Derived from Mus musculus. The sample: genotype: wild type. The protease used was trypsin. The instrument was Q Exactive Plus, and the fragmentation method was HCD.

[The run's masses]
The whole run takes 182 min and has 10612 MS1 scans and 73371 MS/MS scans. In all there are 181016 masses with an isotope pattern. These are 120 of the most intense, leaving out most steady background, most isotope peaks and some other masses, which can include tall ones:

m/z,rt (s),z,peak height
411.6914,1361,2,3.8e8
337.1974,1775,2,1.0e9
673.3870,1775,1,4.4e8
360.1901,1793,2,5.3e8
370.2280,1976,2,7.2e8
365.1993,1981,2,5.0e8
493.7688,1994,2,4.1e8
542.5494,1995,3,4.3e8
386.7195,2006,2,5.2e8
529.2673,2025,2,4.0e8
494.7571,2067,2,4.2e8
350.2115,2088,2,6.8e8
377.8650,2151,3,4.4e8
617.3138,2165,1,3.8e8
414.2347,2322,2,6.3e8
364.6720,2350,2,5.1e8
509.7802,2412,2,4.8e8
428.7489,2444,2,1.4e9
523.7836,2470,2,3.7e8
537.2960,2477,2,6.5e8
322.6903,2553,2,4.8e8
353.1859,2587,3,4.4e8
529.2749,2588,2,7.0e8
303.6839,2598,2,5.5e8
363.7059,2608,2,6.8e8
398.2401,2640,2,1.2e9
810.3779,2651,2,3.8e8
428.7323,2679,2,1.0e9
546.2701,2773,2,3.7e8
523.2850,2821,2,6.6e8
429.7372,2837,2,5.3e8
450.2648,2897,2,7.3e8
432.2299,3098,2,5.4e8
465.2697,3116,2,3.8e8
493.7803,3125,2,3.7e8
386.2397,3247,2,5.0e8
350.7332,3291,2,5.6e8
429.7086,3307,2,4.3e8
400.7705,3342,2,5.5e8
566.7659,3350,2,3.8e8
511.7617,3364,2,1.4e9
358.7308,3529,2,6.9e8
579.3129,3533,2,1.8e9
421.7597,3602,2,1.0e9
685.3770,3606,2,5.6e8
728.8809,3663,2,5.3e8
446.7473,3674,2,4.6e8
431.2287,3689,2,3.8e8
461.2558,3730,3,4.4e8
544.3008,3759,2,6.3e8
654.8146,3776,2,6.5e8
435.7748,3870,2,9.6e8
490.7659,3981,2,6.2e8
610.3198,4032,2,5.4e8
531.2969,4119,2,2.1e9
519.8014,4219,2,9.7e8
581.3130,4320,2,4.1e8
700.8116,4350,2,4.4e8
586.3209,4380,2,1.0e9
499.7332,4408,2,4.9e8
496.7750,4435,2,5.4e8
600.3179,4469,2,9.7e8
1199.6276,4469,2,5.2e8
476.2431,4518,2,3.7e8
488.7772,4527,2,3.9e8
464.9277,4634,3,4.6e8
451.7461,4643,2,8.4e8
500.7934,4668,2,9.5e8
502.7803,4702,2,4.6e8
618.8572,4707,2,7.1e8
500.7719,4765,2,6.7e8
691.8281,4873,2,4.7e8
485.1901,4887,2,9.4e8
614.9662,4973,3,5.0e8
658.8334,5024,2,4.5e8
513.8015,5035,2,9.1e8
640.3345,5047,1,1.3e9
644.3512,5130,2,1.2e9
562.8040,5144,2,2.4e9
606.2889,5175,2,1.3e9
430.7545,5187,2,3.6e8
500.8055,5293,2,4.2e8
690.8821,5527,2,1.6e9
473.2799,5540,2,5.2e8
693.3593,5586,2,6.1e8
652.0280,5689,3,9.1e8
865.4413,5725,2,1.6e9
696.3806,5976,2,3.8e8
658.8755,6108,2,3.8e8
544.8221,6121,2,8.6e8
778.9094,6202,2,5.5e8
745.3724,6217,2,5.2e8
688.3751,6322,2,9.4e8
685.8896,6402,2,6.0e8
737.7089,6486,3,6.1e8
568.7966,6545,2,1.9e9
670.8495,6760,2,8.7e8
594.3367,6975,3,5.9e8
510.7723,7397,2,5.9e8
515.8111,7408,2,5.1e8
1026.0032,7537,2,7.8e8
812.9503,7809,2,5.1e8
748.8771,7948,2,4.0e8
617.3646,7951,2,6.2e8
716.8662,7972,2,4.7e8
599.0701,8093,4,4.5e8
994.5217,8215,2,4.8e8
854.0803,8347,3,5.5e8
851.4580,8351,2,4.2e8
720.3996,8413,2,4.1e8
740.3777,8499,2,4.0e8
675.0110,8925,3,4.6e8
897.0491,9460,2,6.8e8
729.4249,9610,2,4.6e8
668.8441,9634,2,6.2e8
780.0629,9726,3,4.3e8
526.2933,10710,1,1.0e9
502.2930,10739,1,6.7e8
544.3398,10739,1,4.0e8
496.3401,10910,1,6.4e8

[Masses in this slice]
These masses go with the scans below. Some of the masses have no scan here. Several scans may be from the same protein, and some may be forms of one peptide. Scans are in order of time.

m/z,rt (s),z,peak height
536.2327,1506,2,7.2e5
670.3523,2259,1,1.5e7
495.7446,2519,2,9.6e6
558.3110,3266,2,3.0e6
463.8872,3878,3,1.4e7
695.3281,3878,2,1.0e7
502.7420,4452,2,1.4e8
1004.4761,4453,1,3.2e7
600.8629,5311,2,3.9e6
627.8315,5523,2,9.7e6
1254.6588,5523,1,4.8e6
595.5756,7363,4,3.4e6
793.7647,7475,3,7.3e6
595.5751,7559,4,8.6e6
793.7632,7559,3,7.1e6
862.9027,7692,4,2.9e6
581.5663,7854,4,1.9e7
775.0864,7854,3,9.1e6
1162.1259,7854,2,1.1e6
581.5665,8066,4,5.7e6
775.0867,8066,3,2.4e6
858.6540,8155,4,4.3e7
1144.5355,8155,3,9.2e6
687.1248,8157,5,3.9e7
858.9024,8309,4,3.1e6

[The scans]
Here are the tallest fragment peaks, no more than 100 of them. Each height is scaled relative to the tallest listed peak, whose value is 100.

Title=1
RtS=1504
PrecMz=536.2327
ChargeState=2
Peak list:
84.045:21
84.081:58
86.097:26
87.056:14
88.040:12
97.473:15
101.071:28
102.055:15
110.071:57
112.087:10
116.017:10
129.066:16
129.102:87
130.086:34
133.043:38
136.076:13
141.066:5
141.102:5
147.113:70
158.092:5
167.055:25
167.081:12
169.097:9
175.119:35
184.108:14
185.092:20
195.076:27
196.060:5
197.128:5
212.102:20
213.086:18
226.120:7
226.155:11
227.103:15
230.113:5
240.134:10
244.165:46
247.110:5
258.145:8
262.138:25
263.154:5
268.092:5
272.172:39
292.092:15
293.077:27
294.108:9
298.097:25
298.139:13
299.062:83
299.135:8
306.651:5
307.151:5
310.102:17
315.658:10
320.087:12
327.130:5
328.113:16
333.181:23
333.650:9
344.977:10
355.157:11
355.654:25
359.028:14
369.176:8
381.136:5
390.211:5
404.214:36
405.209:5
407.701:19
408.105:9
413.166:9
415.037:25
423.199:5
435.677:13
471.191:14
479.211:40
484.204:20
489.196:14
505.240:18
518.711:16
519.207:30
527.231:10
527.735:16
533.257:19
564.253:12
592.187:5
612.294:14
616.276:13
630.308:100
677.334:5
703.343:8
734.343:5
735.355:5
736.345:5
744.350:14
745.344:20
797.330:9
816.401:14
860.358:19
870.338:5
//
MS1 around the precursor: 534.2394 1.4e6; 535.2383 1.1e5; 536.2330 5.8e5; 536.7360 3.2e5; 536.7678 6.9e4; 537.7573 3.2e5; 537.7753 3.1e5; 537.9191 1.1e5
Plausible peptides: {"NPDN(deam)PEAADK": "fairly confident, 90%"}
Protein: DnaJ homolog subfamily C member 5 (Dnajc5, P60904)
Peak labels: 630.308 (y6), 129.102 (y1-18), 147.113 (y1), 84.081 (imm(K-17)), 479.211 (y9(2+)), 404.214 (y4), 130.086 (y1-17), 195.076 (b2-17), 262.138 (y2), 333.181 (y3), 84.045 (imm(E-18)), 212.102 (b2), 484.204 (PEAAD internal), 860.358 (y8), 533.257 (y5), 310.102 (b3-17), 328.113 (PDN(deam) internal), 102.055 (imm(E)), 612.294 (y6-18), 87.056 (a1), 184.108 (a2), 298.139 (PEA internal), 88.040 (imm(D)), 527.231 (parent-18(2+)), 315.658 (y6(2+)), 413.166 (N(deam)PEA internal), 369.176 (PEAA internal), 299.135 (a3), 327.130 (b3), 306.651 (y6-18(2+))

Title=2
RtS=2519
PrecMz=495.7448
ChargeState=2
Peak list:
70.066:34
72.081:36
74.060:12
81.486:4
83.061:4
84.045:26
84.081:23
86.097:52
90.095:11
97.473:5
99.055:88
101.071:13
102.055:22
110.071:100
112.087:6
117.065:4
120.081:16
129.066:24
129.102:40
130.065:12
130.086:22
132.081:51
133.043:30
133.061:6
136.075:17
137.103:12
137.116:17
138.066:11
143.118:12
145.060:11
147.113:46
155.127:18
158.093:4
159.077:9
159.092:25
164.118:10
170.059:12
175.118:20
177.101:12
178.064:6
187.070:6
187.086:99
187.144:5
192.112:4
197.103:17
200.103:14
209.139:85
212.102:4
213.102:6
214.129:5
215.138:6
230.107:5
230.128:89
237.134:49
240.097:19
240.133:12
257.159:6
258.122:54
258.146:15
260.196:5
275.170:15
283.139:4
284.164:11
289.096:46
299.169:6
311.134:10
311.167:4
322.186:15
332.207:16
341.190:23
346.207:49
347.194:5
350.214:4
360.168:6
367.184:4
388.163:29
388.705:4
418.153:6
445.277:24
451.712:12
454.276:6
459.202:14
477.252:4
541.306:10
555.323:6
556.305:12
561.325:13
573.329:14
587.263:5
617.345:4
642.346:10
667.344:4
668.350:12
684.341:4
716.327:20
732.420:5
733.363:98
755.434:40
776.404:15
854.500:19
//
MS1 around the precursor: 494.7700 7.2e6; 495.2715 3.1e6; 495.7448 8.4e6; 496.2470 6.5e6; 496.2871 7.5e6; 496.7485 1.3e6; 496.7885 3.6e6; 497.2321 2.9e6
Plausible peptides: {"AWC(cam)QVAQK": "confident, 99%"}
Protein: Glutamate decarboxylase 2 (Gad2, P48320)
Peak labels: 733.363 (y6), 230.128 (a2), 258.122 (b2), 346.207 (y3), 147.113 (y1), 129.102 (y1-18), 72.081 (imm(V)), 133.043 (imm(C(cam))), 388.163 (C(cam)QV internal), 84.045 (imm(Q-17)), 159.092 (imm(W)), 445.277 (y4), 84.081 (imm(K-17)), 130.086 (y1-17), 258.146 (y2-17), 275.170 (y2), 459.202 (C(cam)QVA internal), 573.329 (y5), 101.071 (imm(Q)), 451.712 (y7-17(2+)), 556.305 (y5-17), 257.159 (y2-18), 299.169 (QVA internal), 418.153 (b3), 367.184 (y6(2+))

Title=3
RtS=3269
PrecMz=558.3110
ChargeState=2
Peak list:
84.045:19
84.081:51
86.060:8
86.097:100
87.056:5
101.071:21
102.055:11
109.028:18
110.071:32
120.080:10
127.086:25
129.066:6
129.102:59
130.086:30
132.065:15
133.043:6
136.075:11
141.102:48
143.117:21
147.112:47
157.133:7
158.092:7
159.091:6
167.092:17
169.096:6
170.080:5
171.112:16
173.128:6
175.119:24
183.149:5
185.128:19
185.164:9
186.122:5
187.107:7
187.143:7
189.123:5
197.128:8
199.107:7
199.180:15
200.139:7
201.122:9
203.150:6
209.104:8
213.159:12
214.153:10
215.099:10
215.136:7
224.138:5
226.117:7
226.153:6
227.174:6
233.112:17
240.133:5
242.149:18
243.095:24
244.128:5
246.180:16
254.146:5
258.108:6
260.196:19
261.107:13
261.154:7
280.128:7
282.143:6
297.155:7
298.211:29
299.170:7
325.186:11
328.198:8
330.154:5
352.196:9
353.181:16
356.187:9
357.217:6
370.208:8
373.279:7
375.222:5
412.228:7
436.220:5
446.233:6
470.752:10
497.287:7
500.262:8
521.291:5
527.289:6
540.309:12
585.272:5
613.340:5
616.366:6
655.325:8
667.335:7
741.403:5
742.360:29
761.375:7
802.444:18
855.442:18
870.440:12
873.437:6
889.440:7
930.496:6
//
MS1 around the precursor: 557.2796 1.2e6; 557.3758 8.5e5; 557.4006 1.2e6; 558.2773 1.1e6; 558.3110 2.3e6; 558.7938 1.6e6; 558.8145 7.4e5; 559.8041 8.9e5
Plausible peptides: {"K(cam)QWLQEVK": "leaning, 75%", "(cam)-KQWLQEVK": "doubtful, 15%"}
Protein: Aspartate aminotransferase, mitochondrial (Got2, P05202)
Peak labels under the best match: 86.097 (imm(L/I)), 129.102 (y1-18), 84.081 (imm(K-17)), 147.112 (y1), 130.086 (y1-17), 101.071 (imm(Q)), 84.045 (imm(E-18)), 802.444 (y6), 246.180 (y2), 870.440 (b6), 102.055 (imm(E)), 500.262 (b3), 297.155 (b2-17), 159.091 (imm(W)), 616.366 (y5), 357.217 (y3-18), 930.496 (y7), 613.340 (b4), 741.403 (b5), 375.222 (y3)

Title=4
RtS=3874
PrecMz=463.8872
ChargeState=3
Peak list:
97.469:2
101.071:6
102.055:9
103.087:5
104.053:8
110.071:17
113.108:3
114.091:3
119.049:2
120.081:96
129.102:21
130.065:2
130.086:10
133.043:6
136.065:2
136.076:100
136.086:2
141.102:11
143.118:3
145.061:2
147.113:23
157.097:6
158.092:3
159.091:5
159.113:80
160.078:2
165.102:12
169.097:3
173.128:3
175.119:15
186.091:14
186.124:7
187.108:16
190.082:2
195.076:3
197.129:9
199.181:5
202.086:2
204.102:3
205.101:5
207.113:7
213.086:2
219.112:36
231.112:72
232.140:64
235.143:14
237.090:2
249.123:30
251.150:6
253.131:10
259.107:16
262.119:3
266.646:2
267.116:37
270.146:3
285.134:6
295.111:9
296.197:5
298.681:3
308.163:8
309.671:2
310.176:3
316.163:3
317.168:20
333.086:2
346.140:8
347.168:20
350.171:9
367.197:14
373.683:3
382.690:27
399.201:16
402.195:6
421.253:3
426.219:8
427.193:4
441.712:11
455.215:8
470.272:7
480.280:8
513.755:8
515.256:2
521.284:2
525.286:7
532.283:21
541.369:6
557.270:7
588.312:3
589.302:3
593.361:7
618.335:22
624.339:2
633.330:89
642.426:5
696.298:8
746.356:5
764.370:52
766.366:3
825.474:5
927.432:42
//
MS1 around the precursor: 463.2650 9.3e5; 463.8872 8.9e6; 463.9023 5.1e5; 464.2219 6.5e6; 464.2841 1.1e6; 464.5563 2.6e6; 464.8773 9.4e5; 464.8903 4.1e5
Plausible peptides: {"EFSVYMTK(cam)DGR": "fairly confident, 90%"}
Protein: Aspartate aminotransferase, mitochondrial (Got2, P05202)
Peak labels: 136.076 (imm(Y)), 120.081 (imm(F)), 633.330 (y5), 159.113 (SV-28 internal), 232.140 (y2), 764.370 (y6), 927.432 (y7), 267.116 (YM-28 internal), 249.123 (a2), 382.690 (y6(2+)), 532.283 (y4), 317.168 (y5(2+)), 347.168 (y3), 187.108 (SV internal), 259.107 (b2-18), 175.119 (y1), 102.055 (a1), 350.171 (SVY internal), 295.111 (YM internal), 308.163 (y5-18(2+)), 513.755 (y8(2+)), 104.053 (imm(M)), 455.215 (y7-18(2+)), 346.140 (b3-18), 557.270 (y9(2+)), 402.195 (TK(cam)D internal), 746.356 (y6-18), 169.097 (SV-18 internal), 158.092 (y1-17), 373.683 (y6-18(2+)), 266.646 (y4(2+)), 515.256 (y4-17)

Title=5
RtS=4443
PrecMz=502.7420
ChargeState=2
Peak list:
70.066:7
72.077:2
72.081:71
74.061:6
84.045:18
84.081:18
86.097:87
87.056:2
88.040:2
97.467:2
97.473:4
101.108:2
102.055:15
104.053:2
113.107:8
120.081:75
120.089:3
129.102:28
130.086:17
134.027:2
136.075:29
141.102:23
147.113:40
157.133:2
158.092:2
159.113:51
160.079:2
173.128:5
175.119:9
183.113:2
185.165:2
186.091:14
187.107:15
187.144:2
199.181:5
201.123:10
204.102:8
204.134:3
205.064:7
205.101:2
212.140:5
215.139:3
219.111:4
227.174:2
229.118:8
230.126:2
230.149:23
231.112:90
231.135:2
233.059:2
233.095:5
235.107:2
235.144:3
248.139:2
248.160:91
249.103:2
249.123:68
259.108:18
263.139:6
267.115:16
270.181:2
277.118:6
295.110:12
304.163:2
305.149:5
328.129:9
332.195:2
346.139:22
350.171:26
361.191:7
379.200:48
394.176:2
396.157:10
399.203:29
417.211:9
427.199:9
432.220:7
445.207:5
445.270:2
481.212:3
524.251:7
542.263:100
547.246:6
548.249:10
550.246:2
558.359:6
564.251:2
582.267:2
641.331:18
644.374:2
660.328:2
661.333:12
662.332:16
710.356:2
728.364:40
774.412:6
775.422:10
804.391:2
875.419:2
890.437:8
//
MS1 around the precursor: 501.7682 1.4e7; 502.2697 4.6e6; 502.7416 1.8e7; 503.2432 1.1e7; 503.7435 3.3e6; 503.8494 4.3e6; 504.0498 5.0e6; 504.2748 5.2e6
Compared with scan 4, this peptide measures about 385.17 Da lighter. Moved by the same mass: that scan's y4 to 147.113 (y1 here), y5 to 248.160 (y2 here), y6 to 379.200 (y3 here), y7 to 542.263 (y4 here).
Plausible peptides: {"EFSVYMTK": "confident, 99%"}
Protein: Aspartate aminotransferase, mitochondrial (Got2, P05202)
Peak labels: 542.263 (y4), 248.160 (y2), 120.081 (imm(F)), 72.081 (imm(V)), 249.123 (a2), 159.113 (SV-28 internal), 379.200 (y3), 147.113 (y1), 728.364 (y6), 136.075 (imm(Y)), 129.102 (y1-18), 350.171 (SVY internal), 230.149 (y2-18), 346.139 (b3-18), 259.108 (b2-18), 84.045 (imm(E-18)), 641.331 (y5), 84.081 (imm(K-17)), 130.086 (y1-17), 267.115 (YM-28 internal), 102.055 (a1), 187.107 (SV internal), 295.110 (YM internal), 396.157 (YMT internal), 361.191 (y3-18), 524.251 (y4-18), 263.139 (VY internal), 277.118 (b2), 74.061 (imm(T)), 445.207 (b4-18), 233.095 (MT internal), 481.212 (SVYM internal), 235.144 (VY-28 internal), 205.101 (MT-28 internal), 104.053 (imm(M)), 231.135 (y2-17), 710.356 (y6-18), 235.107 (FS internal), 101.108 (imm(K)), 394.176 (VYM internal)

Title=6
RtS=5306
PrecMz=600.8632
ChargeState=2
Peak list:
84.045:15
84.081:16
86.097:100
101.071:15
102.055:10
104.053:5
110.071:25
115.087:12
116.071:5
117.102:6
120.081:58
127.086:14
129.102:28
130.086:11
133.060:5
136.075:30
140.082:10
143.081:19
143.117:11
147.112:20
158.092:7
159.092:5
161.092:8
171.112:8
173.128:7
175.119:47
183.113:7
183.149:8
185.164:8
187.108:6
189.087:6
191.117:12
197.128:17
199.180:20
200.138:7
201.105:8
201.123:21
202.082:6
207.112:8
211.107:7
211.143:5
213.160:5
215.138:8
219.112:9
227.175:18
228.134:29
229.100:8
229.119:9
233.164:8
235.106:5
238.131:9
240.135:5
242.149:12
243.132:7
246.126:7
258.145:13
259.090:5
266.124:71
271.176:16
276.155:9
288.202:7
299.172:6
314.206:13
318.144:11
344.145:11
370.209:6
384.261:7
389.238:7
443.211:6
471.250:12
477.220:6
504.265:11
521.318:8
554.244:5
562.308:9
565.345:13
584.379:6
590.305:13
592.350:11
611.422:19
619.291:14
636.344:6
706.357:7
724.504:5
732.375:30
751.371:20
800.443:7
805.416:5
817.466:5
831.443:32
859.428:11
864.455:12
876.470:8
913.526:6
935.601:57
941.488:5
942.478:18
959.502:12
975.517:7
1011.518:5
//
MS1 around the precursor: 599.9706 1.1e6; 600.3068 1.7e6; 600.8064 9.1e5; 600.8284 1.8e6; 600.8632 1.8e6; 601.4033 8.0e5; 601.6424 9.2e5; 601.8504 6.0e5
Plausible peptides: none found
A peptide near this m/z would explain some peaks: AAVQVLDDIEK (2+, m/z 600.83): 143.081 (b2), 147.112 (y1), 242.149 (b3), 276.155 (y2), 370.209 (b4), 389.238 (y3), 504.265 (y4), 619.291 (y5), 732.375 (y6), 831.443 (y7), 959.502 (y8)

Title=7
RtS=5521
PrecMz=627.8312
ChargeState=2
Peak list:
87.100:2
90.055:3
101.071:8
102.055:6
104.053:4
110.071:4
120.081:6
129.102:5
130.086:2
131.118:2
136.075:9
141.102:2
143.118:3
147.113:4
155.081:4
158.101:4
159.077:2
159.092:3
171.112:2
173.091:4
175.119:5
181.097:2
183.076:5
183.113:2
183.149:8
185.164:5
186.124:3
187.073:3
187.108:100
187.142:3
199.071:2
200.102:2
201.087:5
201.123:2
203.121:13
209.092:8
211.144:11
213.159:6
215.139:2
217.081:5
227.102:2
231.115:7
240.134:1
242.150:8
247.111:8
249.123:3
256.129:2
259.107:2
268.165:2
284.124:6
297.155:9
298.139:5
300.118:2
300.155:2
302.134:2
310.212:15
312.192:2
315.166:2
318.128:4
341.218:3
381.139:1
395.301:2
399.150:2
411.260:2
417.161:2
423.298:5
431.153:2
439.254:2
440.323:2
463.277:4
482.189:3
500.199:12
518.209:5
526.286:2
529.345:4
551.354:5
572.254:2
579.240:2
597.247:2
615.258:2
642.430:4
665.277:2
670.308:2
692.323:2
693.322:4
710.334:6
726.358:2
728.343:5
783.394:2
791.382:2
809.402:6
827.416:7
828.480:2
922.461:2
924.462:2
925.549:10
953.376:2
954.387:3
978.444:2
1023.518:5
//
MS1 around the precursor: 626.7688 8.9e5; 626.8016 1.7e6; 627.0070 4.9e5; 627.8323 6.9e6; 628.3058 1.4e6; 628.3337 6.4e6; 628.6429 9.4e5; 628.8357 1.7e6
Plausible peptides: {"EATDTPIVIQPA": "confident, 99%"}
Protein: DnaJ homolog subfamily C member 5 (Dnajc5, P60904)
Peak labels: 187.108 (y2), 310.212 (PIV internal), 500.199 (b5-18), 297.155 (y3-18), 101.071 (imm(Q)), 827.416 (b8), 809.402 (b8-18), 710.334 (b7-18), 102.055 (a1), 284.124 (b3-18), 201.087 (b2), 518.209 (b5), 183.076 (b2-18), 551.354 (PIVIQ internal), 423.298 (PIVI internal), 728.343 (b7), 298.139 (y3-17), 173.091 (a2), 318.128 (TDT internal), 341.218 (VIQ internal), 90.055 (y1), 597.247 (b6-18), 315.166 (y3), 411.260 (TPIV internal), 399.150 (b4-18), 417.161 (b4), 300.118 (TDT-18 internal), 312.192 (TPI internal), 615.258 (b6), 302.134 (b3)

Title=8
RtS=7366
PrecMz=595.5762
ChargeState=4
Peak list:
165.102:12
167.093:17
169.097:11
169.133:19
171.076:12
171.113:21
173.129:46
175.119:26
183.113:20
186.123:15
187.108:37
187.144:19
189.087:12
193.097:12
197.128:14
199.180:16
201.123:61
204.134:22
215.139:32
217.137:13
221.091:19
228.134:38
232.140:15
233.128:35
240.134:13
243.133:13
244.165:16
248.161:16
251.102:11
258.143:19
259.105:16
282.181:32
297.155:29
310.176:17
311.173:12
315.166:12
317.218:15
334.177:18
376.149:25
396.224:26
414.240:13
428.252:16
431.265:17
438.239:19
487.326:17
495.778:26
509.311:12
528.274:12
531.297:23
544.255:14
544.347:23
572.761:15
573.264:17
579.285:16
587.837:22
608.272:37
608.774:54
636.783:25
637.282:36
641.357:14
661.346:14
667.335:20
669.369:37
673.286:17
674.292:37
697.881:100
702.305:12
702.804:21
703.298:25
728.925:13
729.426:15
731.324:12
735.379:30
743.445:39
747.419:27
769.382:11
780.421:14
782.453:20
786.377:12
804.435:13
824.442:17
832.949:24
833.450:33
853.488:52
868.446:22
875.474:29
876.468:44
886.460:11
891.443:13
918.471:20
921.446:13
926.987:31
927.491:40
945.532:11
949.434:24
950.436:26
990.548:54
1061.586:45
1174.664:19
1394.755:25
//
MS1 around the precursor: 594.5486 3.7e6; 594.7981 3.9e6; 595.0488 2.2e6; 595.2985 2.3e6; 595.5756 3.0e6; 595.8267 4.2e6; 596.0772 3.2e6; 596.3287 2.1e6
Plausible peptides: {"ISVAGVTSGNVGYLAHAIH(cam)QVTK": "leaning, 65%", "ISVAGVTSGNVGYLAHAIHQVTK(cam)": "doubtful, 5%", "another sequence or form": "doubtful, 30%"}
Protein: Aspartate aminotransferase, mitochondrial (Got2, P05202), if the peptide is right
Peak labels under the best match: 697.881 (y12(2+)), 201.123 (b2), 990.548 (y8), 853.488 (y7), 173.129 (a2), 1061.586 (y9), 876.468 (y16(2+)), 927.491 (y17(2+) 13C), 228.134 (VAG internal), 669.369 (y5), 833.450 (y15(2+) 13C), 282.181 (b3-18), 926.987 (y17(2+)), 747.419 (y13(2+)), 495.778 (y8(2+)), 1394.755 (y12), 832.949 (y15(2+)), 531.297 (y9(2+)), 587.837 (y10(2+)), 868.446 (b10-18), 183.113 (b2-18), 782.453 (y6), 918.471 (y17-17(2+)), 258.143 (SVA internal), 1174.664 (y10), 334.177 (GYL internal), 259.105 (SGN internal), 428.252 (b5), 248.161 (y2), 804.435 (y14(2+)), 240.134 (SVA-18 internal), 315.166 (SVAG internal), 509.311 (b6-18), 886.460 (b10)

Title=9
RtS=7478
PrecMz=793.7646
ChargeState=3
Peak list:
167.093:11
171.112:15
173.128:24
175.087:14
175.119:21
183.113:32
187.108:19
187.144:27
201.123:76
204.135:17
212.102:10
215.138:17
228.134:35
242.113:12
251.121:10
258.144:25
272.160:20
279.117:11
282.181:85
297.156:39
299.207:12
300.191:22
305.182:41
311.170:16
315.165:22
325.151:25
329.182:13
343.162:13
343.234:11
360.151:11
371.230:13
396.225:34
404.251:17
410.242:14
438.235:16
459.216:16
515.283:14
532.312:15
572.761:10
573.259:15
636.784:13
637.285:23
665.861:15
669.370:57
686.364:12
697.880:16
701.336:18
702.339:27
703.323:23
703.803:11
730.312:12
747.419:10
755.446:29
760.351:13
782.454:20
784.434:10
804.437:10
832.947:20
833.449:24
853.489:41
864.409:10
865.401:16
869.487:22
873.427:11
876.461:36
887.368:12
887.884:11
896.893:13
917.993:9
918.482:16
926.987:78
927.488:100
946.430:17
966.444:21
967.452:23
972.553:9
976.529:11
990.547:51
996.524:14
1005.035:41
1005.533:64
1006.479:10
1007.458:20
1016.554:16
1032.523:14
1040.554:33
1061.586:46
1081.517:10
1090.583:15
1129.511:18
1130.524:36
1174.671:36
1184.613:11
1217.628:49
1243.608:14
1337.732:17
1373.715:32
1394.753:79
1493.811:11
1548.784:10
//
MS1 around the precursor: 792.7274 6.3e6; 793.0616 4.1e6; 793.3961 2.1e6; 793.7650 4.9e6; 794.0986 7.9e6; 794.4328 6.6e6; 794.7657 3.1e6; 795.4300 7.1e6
Plausible peptides: none found

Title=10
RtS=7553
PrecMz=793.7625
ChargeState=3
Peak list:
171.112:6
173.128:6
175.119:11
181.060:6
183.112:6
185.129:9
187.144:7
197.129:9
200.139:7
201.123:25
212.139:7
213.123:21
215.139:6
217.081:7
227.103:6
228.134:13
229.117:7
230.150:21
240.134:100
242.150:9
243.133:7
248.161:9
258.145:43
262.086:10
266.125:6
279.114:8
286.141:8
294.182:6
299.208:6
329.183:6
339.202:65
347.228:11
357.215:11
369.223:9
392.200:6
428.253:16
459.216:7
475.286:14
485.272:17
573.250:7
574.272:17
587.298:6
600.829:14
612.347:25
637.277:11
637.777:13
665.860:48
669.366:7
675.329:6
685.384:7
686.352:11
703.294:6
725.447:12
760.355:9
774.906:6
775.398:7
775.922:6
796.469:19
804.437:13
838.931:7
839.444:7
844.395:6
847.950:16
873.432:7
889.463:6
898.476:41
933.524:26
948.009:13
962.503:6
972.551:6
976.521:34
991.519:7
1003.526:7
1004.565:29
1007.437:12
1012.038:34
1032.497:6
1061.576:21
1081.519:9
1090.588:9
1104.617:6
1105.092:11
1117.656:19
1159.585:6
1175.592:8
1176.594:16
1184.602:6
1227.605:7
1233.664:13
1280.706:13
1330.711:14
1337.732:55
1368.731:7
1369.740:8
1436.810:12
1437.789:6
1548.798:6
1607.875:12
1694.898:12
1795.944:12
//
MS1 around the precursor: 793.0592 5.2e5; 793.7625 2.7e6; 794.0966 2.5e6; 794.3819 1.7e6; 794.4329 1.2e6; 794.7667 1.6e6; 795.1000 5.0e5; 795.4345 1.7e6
Plausible peptides: {"(cam)-ISVAGVTSGNVGYLAHAIHQVTK": "fairly confident, 85%", "another sequence or form": "doubtful, 15%"}
Protein: Aspartate aminotransferase, mitochondrial (Got2, P05202)
Peak labels: 240.134 (b2-18), 339.202 (b3-18), 1337.732 (y12), 258.145 (b2), 898.476 (y17(2+)), 976.521 (y19(2+)), 1012.038 (y20(2+)), 1004.565 (y9), 933.524 (y8), 201.123 (VT internal), 612.347 (y5), 1061.576 (y21(2+)), 230.150 (a2), 796.469 (y7), 1117.656 (y10), 485.272 (b5), 428.253 (b4), 847.950 (y16(2+)), 475.286 (y4), 948.009 (y18(2+)), 228.134 (QV internal), 804.437 (y15(2+)), 1280.706 (y11), 1795.944 (y17), 1694.898 (y16), 1436.810 (y13), 1607.875 (y15), 347.228 (y3), 1105.092 (y22(2+)), 357.215 (b3), 185.129 (LA internal), 248.161 (y2), 1003.526 (y20-17(2+)), 200.139 (QV-28 internal), 669.366 (y12(2+)), 685.384 (b7), 839.444 (y16-17(2+)), 889.463 (y17-18(2+)), 173.128 (VT-28 internal), 266.125 (HQ internal), 329.183 (QVT internal), 183.112 (VT-18 internal), 171.112 (b1), 775.922 (y14(2+))

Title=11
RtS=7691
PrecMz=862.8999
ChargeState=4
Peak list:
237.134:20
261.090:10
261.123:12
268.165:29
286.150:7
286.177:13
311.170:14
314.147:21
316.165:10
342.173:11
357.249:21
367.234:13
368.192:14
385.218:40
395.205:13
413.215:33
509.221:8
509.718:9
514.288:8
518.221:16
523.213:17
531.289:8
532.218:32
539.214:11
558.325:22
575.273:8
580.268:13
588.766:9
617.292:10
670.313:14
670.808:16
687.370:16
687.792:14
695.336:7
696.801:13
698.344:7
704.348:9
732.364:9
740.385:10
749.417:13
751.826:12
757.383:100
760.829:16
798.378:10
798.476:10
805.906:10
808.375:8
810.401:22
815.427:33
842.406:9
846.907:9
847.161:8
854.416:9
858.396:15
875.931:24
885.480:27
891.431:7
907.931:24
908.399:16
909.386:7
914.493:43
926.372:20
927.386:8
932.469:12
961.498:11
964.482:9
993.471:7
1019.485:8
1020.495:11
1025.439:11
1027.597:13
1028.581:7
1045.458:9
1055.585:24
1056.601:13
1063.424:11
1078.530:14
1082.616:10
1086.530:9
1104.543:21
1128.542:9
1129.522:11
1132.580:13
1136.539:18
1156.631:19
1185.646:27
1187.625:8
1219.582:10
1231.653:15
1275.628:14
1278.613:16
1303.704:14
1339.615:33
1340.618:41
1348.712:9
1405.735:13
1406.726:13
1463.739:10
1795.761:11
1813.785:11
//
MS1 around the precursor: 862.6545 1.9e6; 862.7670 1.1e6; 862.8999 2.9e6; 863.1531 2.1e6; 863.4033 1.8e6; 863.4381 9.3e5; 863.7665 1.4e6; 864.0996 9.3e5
Plausible peptides: {"EGSSHNWQHITDQIGM(ox)FC(cam)FTGLKPEQVER via the M+1 peak": "fairly confident, 90%"}
Protein: Aspartate aminotransferase, mitochondrial (Got2, P05202)
Peak labels: 757.383 (y6), 385.218 (y3-18), 532.218 (b9(2+)), 885.480 (y7), 1055.585 (y9), 875.931 (y15-64(2+)), 907.931 (y15(2+)), 1104.543 (y19-64(2+)), 926.372 (b8), 1156.631 (y10), 1136.539 (y19(2+)), 523.213 (b9-18(2+)), 760.829 (b13(2+)), 858.396 (parent-17(4+)), 1303.704 (y11), 687.792 (b12-18(2+)), 696.801 (b12(2+)), 932.469 (y16-64(2+)), 751.826 (b13-18(2+)), 1063.424 (b9), 805.906 (y13(2+)), 1463.739 (y12), 732.364 (y12(2+)), 964.482 (y16(2+)), 588.766 (b10(2+)), 531.289 (y4), 808.375 (b14-18(2+)), 1019.485 (y17-18(2+)), 286.150 (y2-18)

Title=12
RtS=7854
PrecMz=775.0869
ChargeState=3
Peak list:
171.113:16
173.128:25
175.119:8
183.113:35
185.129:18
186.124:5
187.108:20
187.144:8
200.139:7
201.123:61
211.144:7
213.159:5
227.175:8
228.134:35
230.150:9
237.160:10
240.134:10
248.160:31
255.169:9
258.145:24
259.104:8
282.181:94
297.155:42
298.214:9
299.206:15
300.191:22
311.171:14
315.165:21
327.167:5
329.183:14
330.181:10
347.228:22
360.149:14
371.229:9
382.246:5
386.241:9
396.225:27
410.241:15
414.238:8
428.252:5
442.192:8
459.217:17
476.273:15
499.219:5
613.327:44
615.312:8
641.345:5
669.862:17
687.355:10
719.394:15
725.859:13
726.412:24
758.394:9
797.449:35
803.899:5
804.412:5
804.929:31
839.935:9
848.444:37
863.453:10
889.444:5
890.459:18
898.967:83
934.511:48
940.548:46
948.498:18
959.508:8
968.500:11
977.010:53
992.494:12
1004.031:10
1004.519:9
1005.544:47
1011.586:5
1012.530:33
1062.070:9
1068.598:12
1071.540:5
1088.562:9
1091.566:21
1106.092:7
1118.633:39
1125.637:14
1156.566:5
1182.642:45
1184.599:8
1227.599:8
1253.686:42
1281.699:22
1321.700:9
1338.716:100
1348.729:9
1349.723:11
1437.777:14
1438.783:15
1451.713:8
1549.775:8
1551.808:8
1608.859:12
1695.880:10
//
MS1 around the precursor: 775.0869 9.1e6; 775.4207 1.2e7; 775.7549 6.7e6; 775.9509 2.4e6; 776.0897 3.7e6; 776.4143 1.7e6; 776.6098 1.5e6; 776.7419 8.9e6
Against scan 10, this peptide measures about 56.03 Da lighter. Recurring here: that scan's y2 and y3. Shifted by that mass, divided by the ion's charge: that scan's y12 to 1281.699 (y11 here), y12(2+) to 641.345 (y11(2+) here), y19(2+) to 948.498 (y18(2+) here).
Plausible peptides: {"ISVAGVTSGNVGYLAHAIHQ(deam)VTK": "confident, 99%"}
Protein: Aspartate aminotransferase, mitochondrial (Got2, P05202)
Peak labels: 1338.716 (y12), 282.181 (b3-18), 898.967 (y17(2+)), 201.123 (b2), 977.010 (y19(2+)), 934.511 (y8), 1005.544 (y9), 613.327 (y5), 1118.633 (y10), 848.444 (y16(2+)), 797.449 (y7), 183.113 (b2-18), 228.134 (VAG internal), 1012.530 (y20(2+)), 248.160 (y2), 804.929 (y15(2+)), 173.128 (a2), 258.145 (SVA internal), 726.412 (y6), 1281.699 (y11), 347.228 (y3), 300.191 (b3), 315.165 (SVAG internal), 187.108 (SV internal), 948.498 (y18(2+)), 890.459 (y17-17(2+)), 185.129 (LA internal), 669.862 (y12(2+)), 171.113 (VA internal), 1438.783 (y13 13C), 719.394 (y13(2+)), 476.273 (y4), 410.241 (b5-18), 1437.777 (y13), 360.149 (TSGN internal), 329.183 (AGVT internal), 1608.859 (y15), 968.500 (b11-17), 240.134 (SVA-18 internal), 1004.031 (y20-17(2+)), 1695.880 (y16), 371.229 (b4), 1062.070 (y21(2+)), 839.935 (y16-17(2+)), 230.150 (y2-18), 1321.700 (y12-17), 259.104 (SGN internal), 1551.808 (y14), 641.345 (y11(2+)), 428.252 (b5)

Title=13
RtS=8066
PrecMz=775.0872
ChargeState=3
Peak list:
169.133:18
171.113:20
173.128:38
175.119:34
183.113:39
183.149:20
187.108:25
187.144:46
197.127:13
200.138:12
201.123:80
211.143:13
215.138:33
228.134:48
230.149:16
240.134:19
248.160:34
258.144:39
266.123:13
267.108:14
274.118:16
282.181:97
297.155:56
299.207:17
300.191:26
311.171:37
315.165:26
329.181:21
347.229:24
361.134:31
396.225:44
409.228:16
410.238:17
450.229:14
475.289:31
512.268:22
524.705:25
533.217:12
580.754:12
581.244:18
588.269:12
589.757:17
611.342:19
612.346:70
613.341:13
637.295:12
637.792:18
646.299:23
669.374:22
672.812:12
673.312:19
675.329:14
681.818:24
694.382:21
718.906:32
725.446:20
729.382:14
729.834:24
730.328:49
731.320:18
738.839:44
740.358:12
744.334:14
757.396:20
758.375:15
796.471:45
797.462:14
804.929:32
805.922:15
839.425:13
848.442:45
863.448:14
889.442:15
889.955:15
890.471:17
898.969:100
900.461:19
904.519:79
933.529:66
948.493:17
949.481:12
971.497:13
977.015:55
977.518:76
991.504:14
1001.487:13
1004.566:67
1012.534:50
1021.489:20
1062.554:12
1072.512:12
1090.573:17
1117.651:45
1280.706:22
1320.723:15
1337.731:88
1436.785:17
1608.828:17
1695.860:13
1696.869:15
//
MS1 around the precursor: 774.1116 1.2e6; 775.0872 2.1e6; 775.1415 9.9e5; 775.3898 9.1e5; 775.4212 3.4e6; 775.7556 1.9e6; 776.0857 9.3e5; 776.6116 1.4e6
The same precursor as scan 12, but 4 min later. A modification may sit on another residue here, which would move the fragments between the two sites. The peaks in common include that scan's y15, y15(2+), y16, y16(2+), y17(2+), y18(2+), y19(2+) and y20(2+).
Plausible peptides: {"ISVAGVTSGN(deam)VGYLAHAIHQVTK": "confident, 98%"}
Protein: Aspartate aminotransferase, mitochondrial (Got2, P05202)
Peak labels: 898.969 (y17(2+)), 282.181 (b3-18), 1337.731 (y12), 201.123 (b2), 977.518 (y19(2+) 13C), 612.346 (y5), 1004.566 (y9), 933.529 (y8), 977.015 (y19(2+)), 1012.534 (y20(2+)), 228.134 (QV internal), 1117.651 (y10), 848.442 (y16(2+)), 796.471 (y7), 183.113 (b2-18), 258.144 (SVA internal), 173.128 (a2), 311.171 (QVT-18 internal), 248.160 (y2), 718.906 (y13(2+)), 804.929 (y15(2+)), 475.289 (y4), 361.134 (TSGN(deam) internal), 300.191 (b3), 315.165 (SVAG internal), 187.108 (SV internal), 347.229 (y3), 669.374 (y12(2+)), 1280.706 (y11), 329.181 (QVT internal), 171.113 (VA internal), 240.134 (SVA-18 internal), 410.238 (b5-18), 1436.785 (y13), 948.493 (y18(2+)), 1608.828 (y15), 230.149 (y2-18), 889.955 (y17-18(2+)), 1320.723 (y12-17), 1696.869 (y16 13C), 266.123 (HQ internal), 1695.860 (y16), 839.425 (y16-18(2+)), 200.138 (QV-28 internal)

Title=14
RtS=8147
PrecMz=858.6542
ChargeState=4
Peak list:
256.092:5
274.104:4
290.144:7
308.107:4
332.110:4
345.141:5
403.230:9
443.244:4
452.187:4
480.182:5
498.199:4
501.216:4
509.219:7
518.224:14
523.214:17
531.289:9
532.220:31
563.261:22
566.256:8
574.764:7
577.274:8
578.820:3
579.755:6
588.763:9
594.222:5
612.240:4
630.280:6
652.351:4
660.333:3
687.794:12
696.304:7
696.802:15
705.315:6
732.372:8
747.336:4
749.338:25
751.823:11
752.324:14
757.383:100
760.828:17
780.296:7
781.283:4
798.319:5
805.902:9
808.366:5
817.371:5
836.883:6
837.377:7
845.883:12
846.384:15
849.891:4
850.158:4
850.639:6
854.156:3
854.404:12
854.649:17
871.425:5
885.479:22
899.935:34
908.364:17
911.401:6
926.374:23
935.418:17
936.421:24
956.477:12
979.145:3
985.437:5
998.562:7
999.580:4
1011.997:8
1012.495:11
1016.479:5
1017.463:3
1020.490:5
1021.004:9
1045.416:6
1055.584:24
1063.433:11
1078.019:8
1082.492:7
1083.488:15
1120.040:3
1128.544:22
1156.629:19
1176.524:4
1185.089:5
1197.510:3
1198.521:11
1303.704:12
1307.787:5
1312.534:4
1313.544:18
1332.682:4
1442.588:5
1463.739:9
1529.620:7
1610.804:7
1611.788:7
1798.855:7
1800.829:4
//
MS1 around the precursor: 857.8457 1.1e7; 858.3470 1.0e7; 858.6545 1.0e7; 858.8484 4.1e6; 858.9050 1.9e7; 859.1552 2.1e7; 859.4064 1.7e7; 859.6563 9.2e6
Plausible peptides: {"EGSSHNWQHITDQIGMFC(cam)FTGLKPEQVER": "confident, 99%"}
Protein: Aspartate aminotransferase, mitochondrial (Got2, P05202)
Peak labels: 757.383 (y6), 899.935 (y15(2+)), 532.220 (b9(2+)), 1055.584 (y9), 926.374 (b8), 1128.544 (y19(2+)), 885.479 (y7), 1156.629 (y10), 523.214 (b9-18(2+)), 854.649 (parent-17(4+) 13C), 760.828 (b13(2+)), 908.364 (b8-18), 696.802 (b12(2+)), 846.384 (b15(2+) 13C), 752.324 (b13-17(2+)), 854.404 (parent-17(4+)), 687.794 (b12-18(2+)), 956.477 (y16(2+)), 1303.704 (y11), 845.883 (b15(2+)), 1063.433 (b9), 751.823 (b13-18(2+)), 1012.495 (y17-17(2+) 13C), 805.902 (y13(2+)), 1463.739 (y12), 531.289 (y4), 588.763 (b10(2+)), 403.230 (y3), 732.372 (y12(2+)), 1078.019 (y18(2+)), 1011.997 (y17-17(2+)), 780.296 (b7-18), 1798.855 (y15), 837.377 (b15-17(2+)), 998.562 (y8), 1610.804 (y13), 911.401 (b16(2+)), 1045.416 (b9-18), 836.883 (b15-18(2+)), 579.755 (b10-18(2+)), 630.280 (b11-18(2+)), 345.141 (TDQ internal), 480.182 (b5-18), 798.319 (b7), 1185.089 (y20(2+)), 808.366 (b14-18(2+)), 594.222 (b6-18), 871.425 (y14(2+)), 817.371 (b14(2+)), 256.092 (b3-18), 443.244 (y7(2+)), 652.351 (y11(2+)), 781.283 (b7-17), 1176.524 (b10), 612.240 (b6), 308.107 (FC(cam) internal), 274.104 (b3), 498.199 (b5), 1120.040 (y19-17(2+)), 578.820 (y10(2+)), 660.333 (y5), 854.156 (parent-18(4+))
Further peaks fit a co-eluting peptide: GESEDDFWWC(cam)IDR (2+, m/z 857.85): 290.144 (y2), 563.261 (y4), 749.338 (y5), 935.418 (y6), 1082.492 (y7), 1197.510 (y8), 1312.534 (y9)

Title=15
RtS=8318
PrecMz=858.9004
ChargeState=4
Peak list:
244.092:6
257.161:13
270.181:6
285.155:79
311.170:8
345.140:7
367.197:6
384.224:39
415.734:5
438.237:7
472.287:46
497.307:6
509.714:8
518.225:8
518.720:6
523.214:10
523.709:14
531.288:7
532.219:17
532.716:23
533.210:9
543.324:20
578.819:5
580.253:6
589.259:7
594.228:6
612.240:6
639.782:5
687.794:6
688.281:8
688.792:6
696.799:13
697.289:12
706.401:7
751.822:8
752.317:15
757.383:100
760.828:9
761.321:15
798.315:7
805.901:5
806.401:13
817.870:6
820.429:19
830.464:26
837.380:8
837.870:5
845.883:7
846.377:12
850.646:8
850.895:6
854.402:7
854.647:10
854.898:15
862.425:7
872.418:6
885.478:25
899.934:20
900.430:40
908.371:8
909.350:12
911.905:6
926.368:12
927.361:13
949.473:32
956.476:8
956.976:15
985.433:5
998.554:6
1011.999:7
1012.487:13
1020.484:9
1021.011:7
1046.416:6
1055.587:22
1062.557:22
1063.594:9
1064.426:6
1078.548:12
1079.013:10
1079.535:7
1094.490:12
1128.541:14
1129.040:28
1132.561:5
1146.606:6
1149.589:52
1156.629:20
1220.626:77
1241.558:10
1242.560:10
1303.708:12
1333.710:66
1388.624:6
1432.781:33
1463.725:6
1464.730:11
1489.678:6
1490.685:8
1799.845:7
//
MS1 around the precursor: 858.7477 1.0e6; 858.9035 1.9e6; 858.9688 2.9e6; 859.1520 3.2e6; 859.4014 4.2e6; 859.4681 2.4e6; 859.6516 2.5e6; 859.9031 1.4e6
Against scan 14, the neutral mass is about 0.98 Da heavier. Shared peaks include that scan's y10, y10(2+), y11, y12, y13(2+), y15(2+), y16(2+) and y19(2+). Shifted by that mass, divided by the ion's charge: scan 14's b8 to 927.361, b9 to 1064.426, b9(2+) to 532.716, b10(2+) to 589.259, b12(2+) to 697.289.
Plausible peptides: {"EGSSHNWQ(deam)HITDQIGMFC(cam)FTGLKPEQVER": "fairly confident, 90%", "EGSSHNWQHITDQ(deam)IGMFC(cam)FTGLKPEQVER": "doubtful, 5%"}
Protein: Aspartate aminotransferase, mitochondrial (Got2, P05202)
Peak labels under the best match: 757.383 (y6), 900.430 (y15(2+) 13C), 1129.040 (y19(2+) 13C), 885.478 (y7), 532.716 (b9(2+)), 1055.587 (y9), 899.934 (y15(2+)), 1156.629 (y10), 761.321 (b13(2+)), 854.898 (parent-17(4+) 13C), 752.317 (b13-18(2+)), 956.976 (y16(2+) 13C), 523.709 (b9-18(2+)), 1128.541 (y19(2+)), 927.361 (b8), 846.377 (b15(2+)), 1303.708 (y11), 697.289 (b12(2+)), 909.350 (b8-18), 854.647 (parent-17(4+)), 688.281 (b12-18(2+)), 956.476 (y16(2+)), 837.380 (b15-18(2+)), 345.140 (TDQ internal), 531.288 (y4), 798.315 (b7), 589.259 (b10(2+)), 854.402 (parent-18(4+)), 1011.999 (y17-17(2+)), 862.425 (y14-18(2+)), 594.228 (b6-18), 1064.426 (b9), 688.792 (b12-17(2+)), 911.905 (b16(2+)), 580.253 (b10-18(2+)), 998.554 (y8), 612.240 (b6), 1463.725 (y12), 817.870 (b14(2+)), 1046.416 (b9-18), 578.819 (y10(2+)), 837.870 (b15-17(2+)), 985.433 (b17(2+)), 639.782 (b11(2+)), 805.901 (y13(2+))

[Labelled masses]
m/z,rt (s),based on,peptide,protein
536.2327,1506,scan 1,NPDN(deam)PEAADK,Dnajc5
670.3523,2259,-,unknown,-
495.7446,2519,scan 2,AWC(cam)QVAQK,Gad2
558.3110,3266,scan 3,K(cam)QWLQEVK (site uncertain),Got2
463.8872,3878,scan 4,EFSVYMTK(cam)DGR,Got2
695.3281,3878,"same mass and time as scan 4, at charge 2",EFSVYMTK(cam)DGR,Got2
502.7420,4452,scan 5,EFSVYMTK,Got2
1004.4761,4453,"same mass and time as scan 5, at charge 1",EFSVYMTK,Got2
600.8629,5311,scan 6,unknown,-
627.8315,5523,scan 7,EATDTPIVIQPA,Dnajc5
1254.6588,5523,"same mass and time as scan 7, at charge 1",EATDTPIVIQPA,Dnajc5
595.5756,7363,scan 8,ISVAGVTSGNVGYLAHAIH(cam)QVTK (uncertain),"Got2, if the peptide is right"
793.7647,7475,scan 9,unknown,-
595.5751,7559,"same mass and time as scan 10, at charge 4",(cam)-ISVAGVTSGNVGYLAHAIHQVTK,Got2
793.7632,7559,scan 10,(cam)-ISVAGVTSGNVGYLAHAIHQVTK,Got2
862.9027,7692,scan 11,EGSSHNWQHITDQIGM(ox)FC(cam)FTGLKPEQVER via the M+1 peak,Got2
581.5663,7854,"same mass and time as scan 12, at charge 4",ISVAGVTSGNVGYLAHAIHQ(deam)VTK,Got2
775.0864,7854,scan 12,ISVAGVTSGNVGYLAHAIHQ(deam)VTK,Got2
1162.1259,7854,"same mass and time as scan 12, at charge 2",ISVAGVTSGNVGYLAHAIHQ(deam)VTK,Got2
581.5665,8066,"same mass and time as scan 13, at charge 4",ISVAGVTSGN(deam)VGYLAHAIHQVTK,Got2
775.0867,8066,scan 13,ISVAGVTSGN(deam)VGYLAHAIHQVTK,Got2
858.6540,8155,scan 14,EGSSHNWQHITDQIGMFC(cam)FTGLKPEQVER,Got2
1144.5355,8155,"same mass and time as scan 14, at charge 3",EGSSHNWQHITDQIGMFC(cam)FTGLKPEQVER,Got2
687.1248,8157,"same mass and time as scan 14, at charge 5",EGSSHNWQHITDQIGMFC(cam)FTGLKPEQVER,Got2
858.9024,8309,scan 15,EGSSHNWQ(deam)HITDQIGMFC(cam)FTGLKPEQVER (site uncertain),Got2

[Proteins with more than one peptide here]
- Scans 1 and 7: 2 peptides of DnaJ homolog subfamily C member 5 (Dnajc5, P60904). These scans cover residues 47-56 and 165-176 of its 198 residues.
- Scans 3, 4, 5, 10, 11, 12, 13, 14 and 15: 5 peptides of Aspartate aminotransferase, mitochondrial (Got2, P05202). These scans cover residues 338-345, 365-393 and 397-430 of its 430 residues. Scan 8 may belong here too.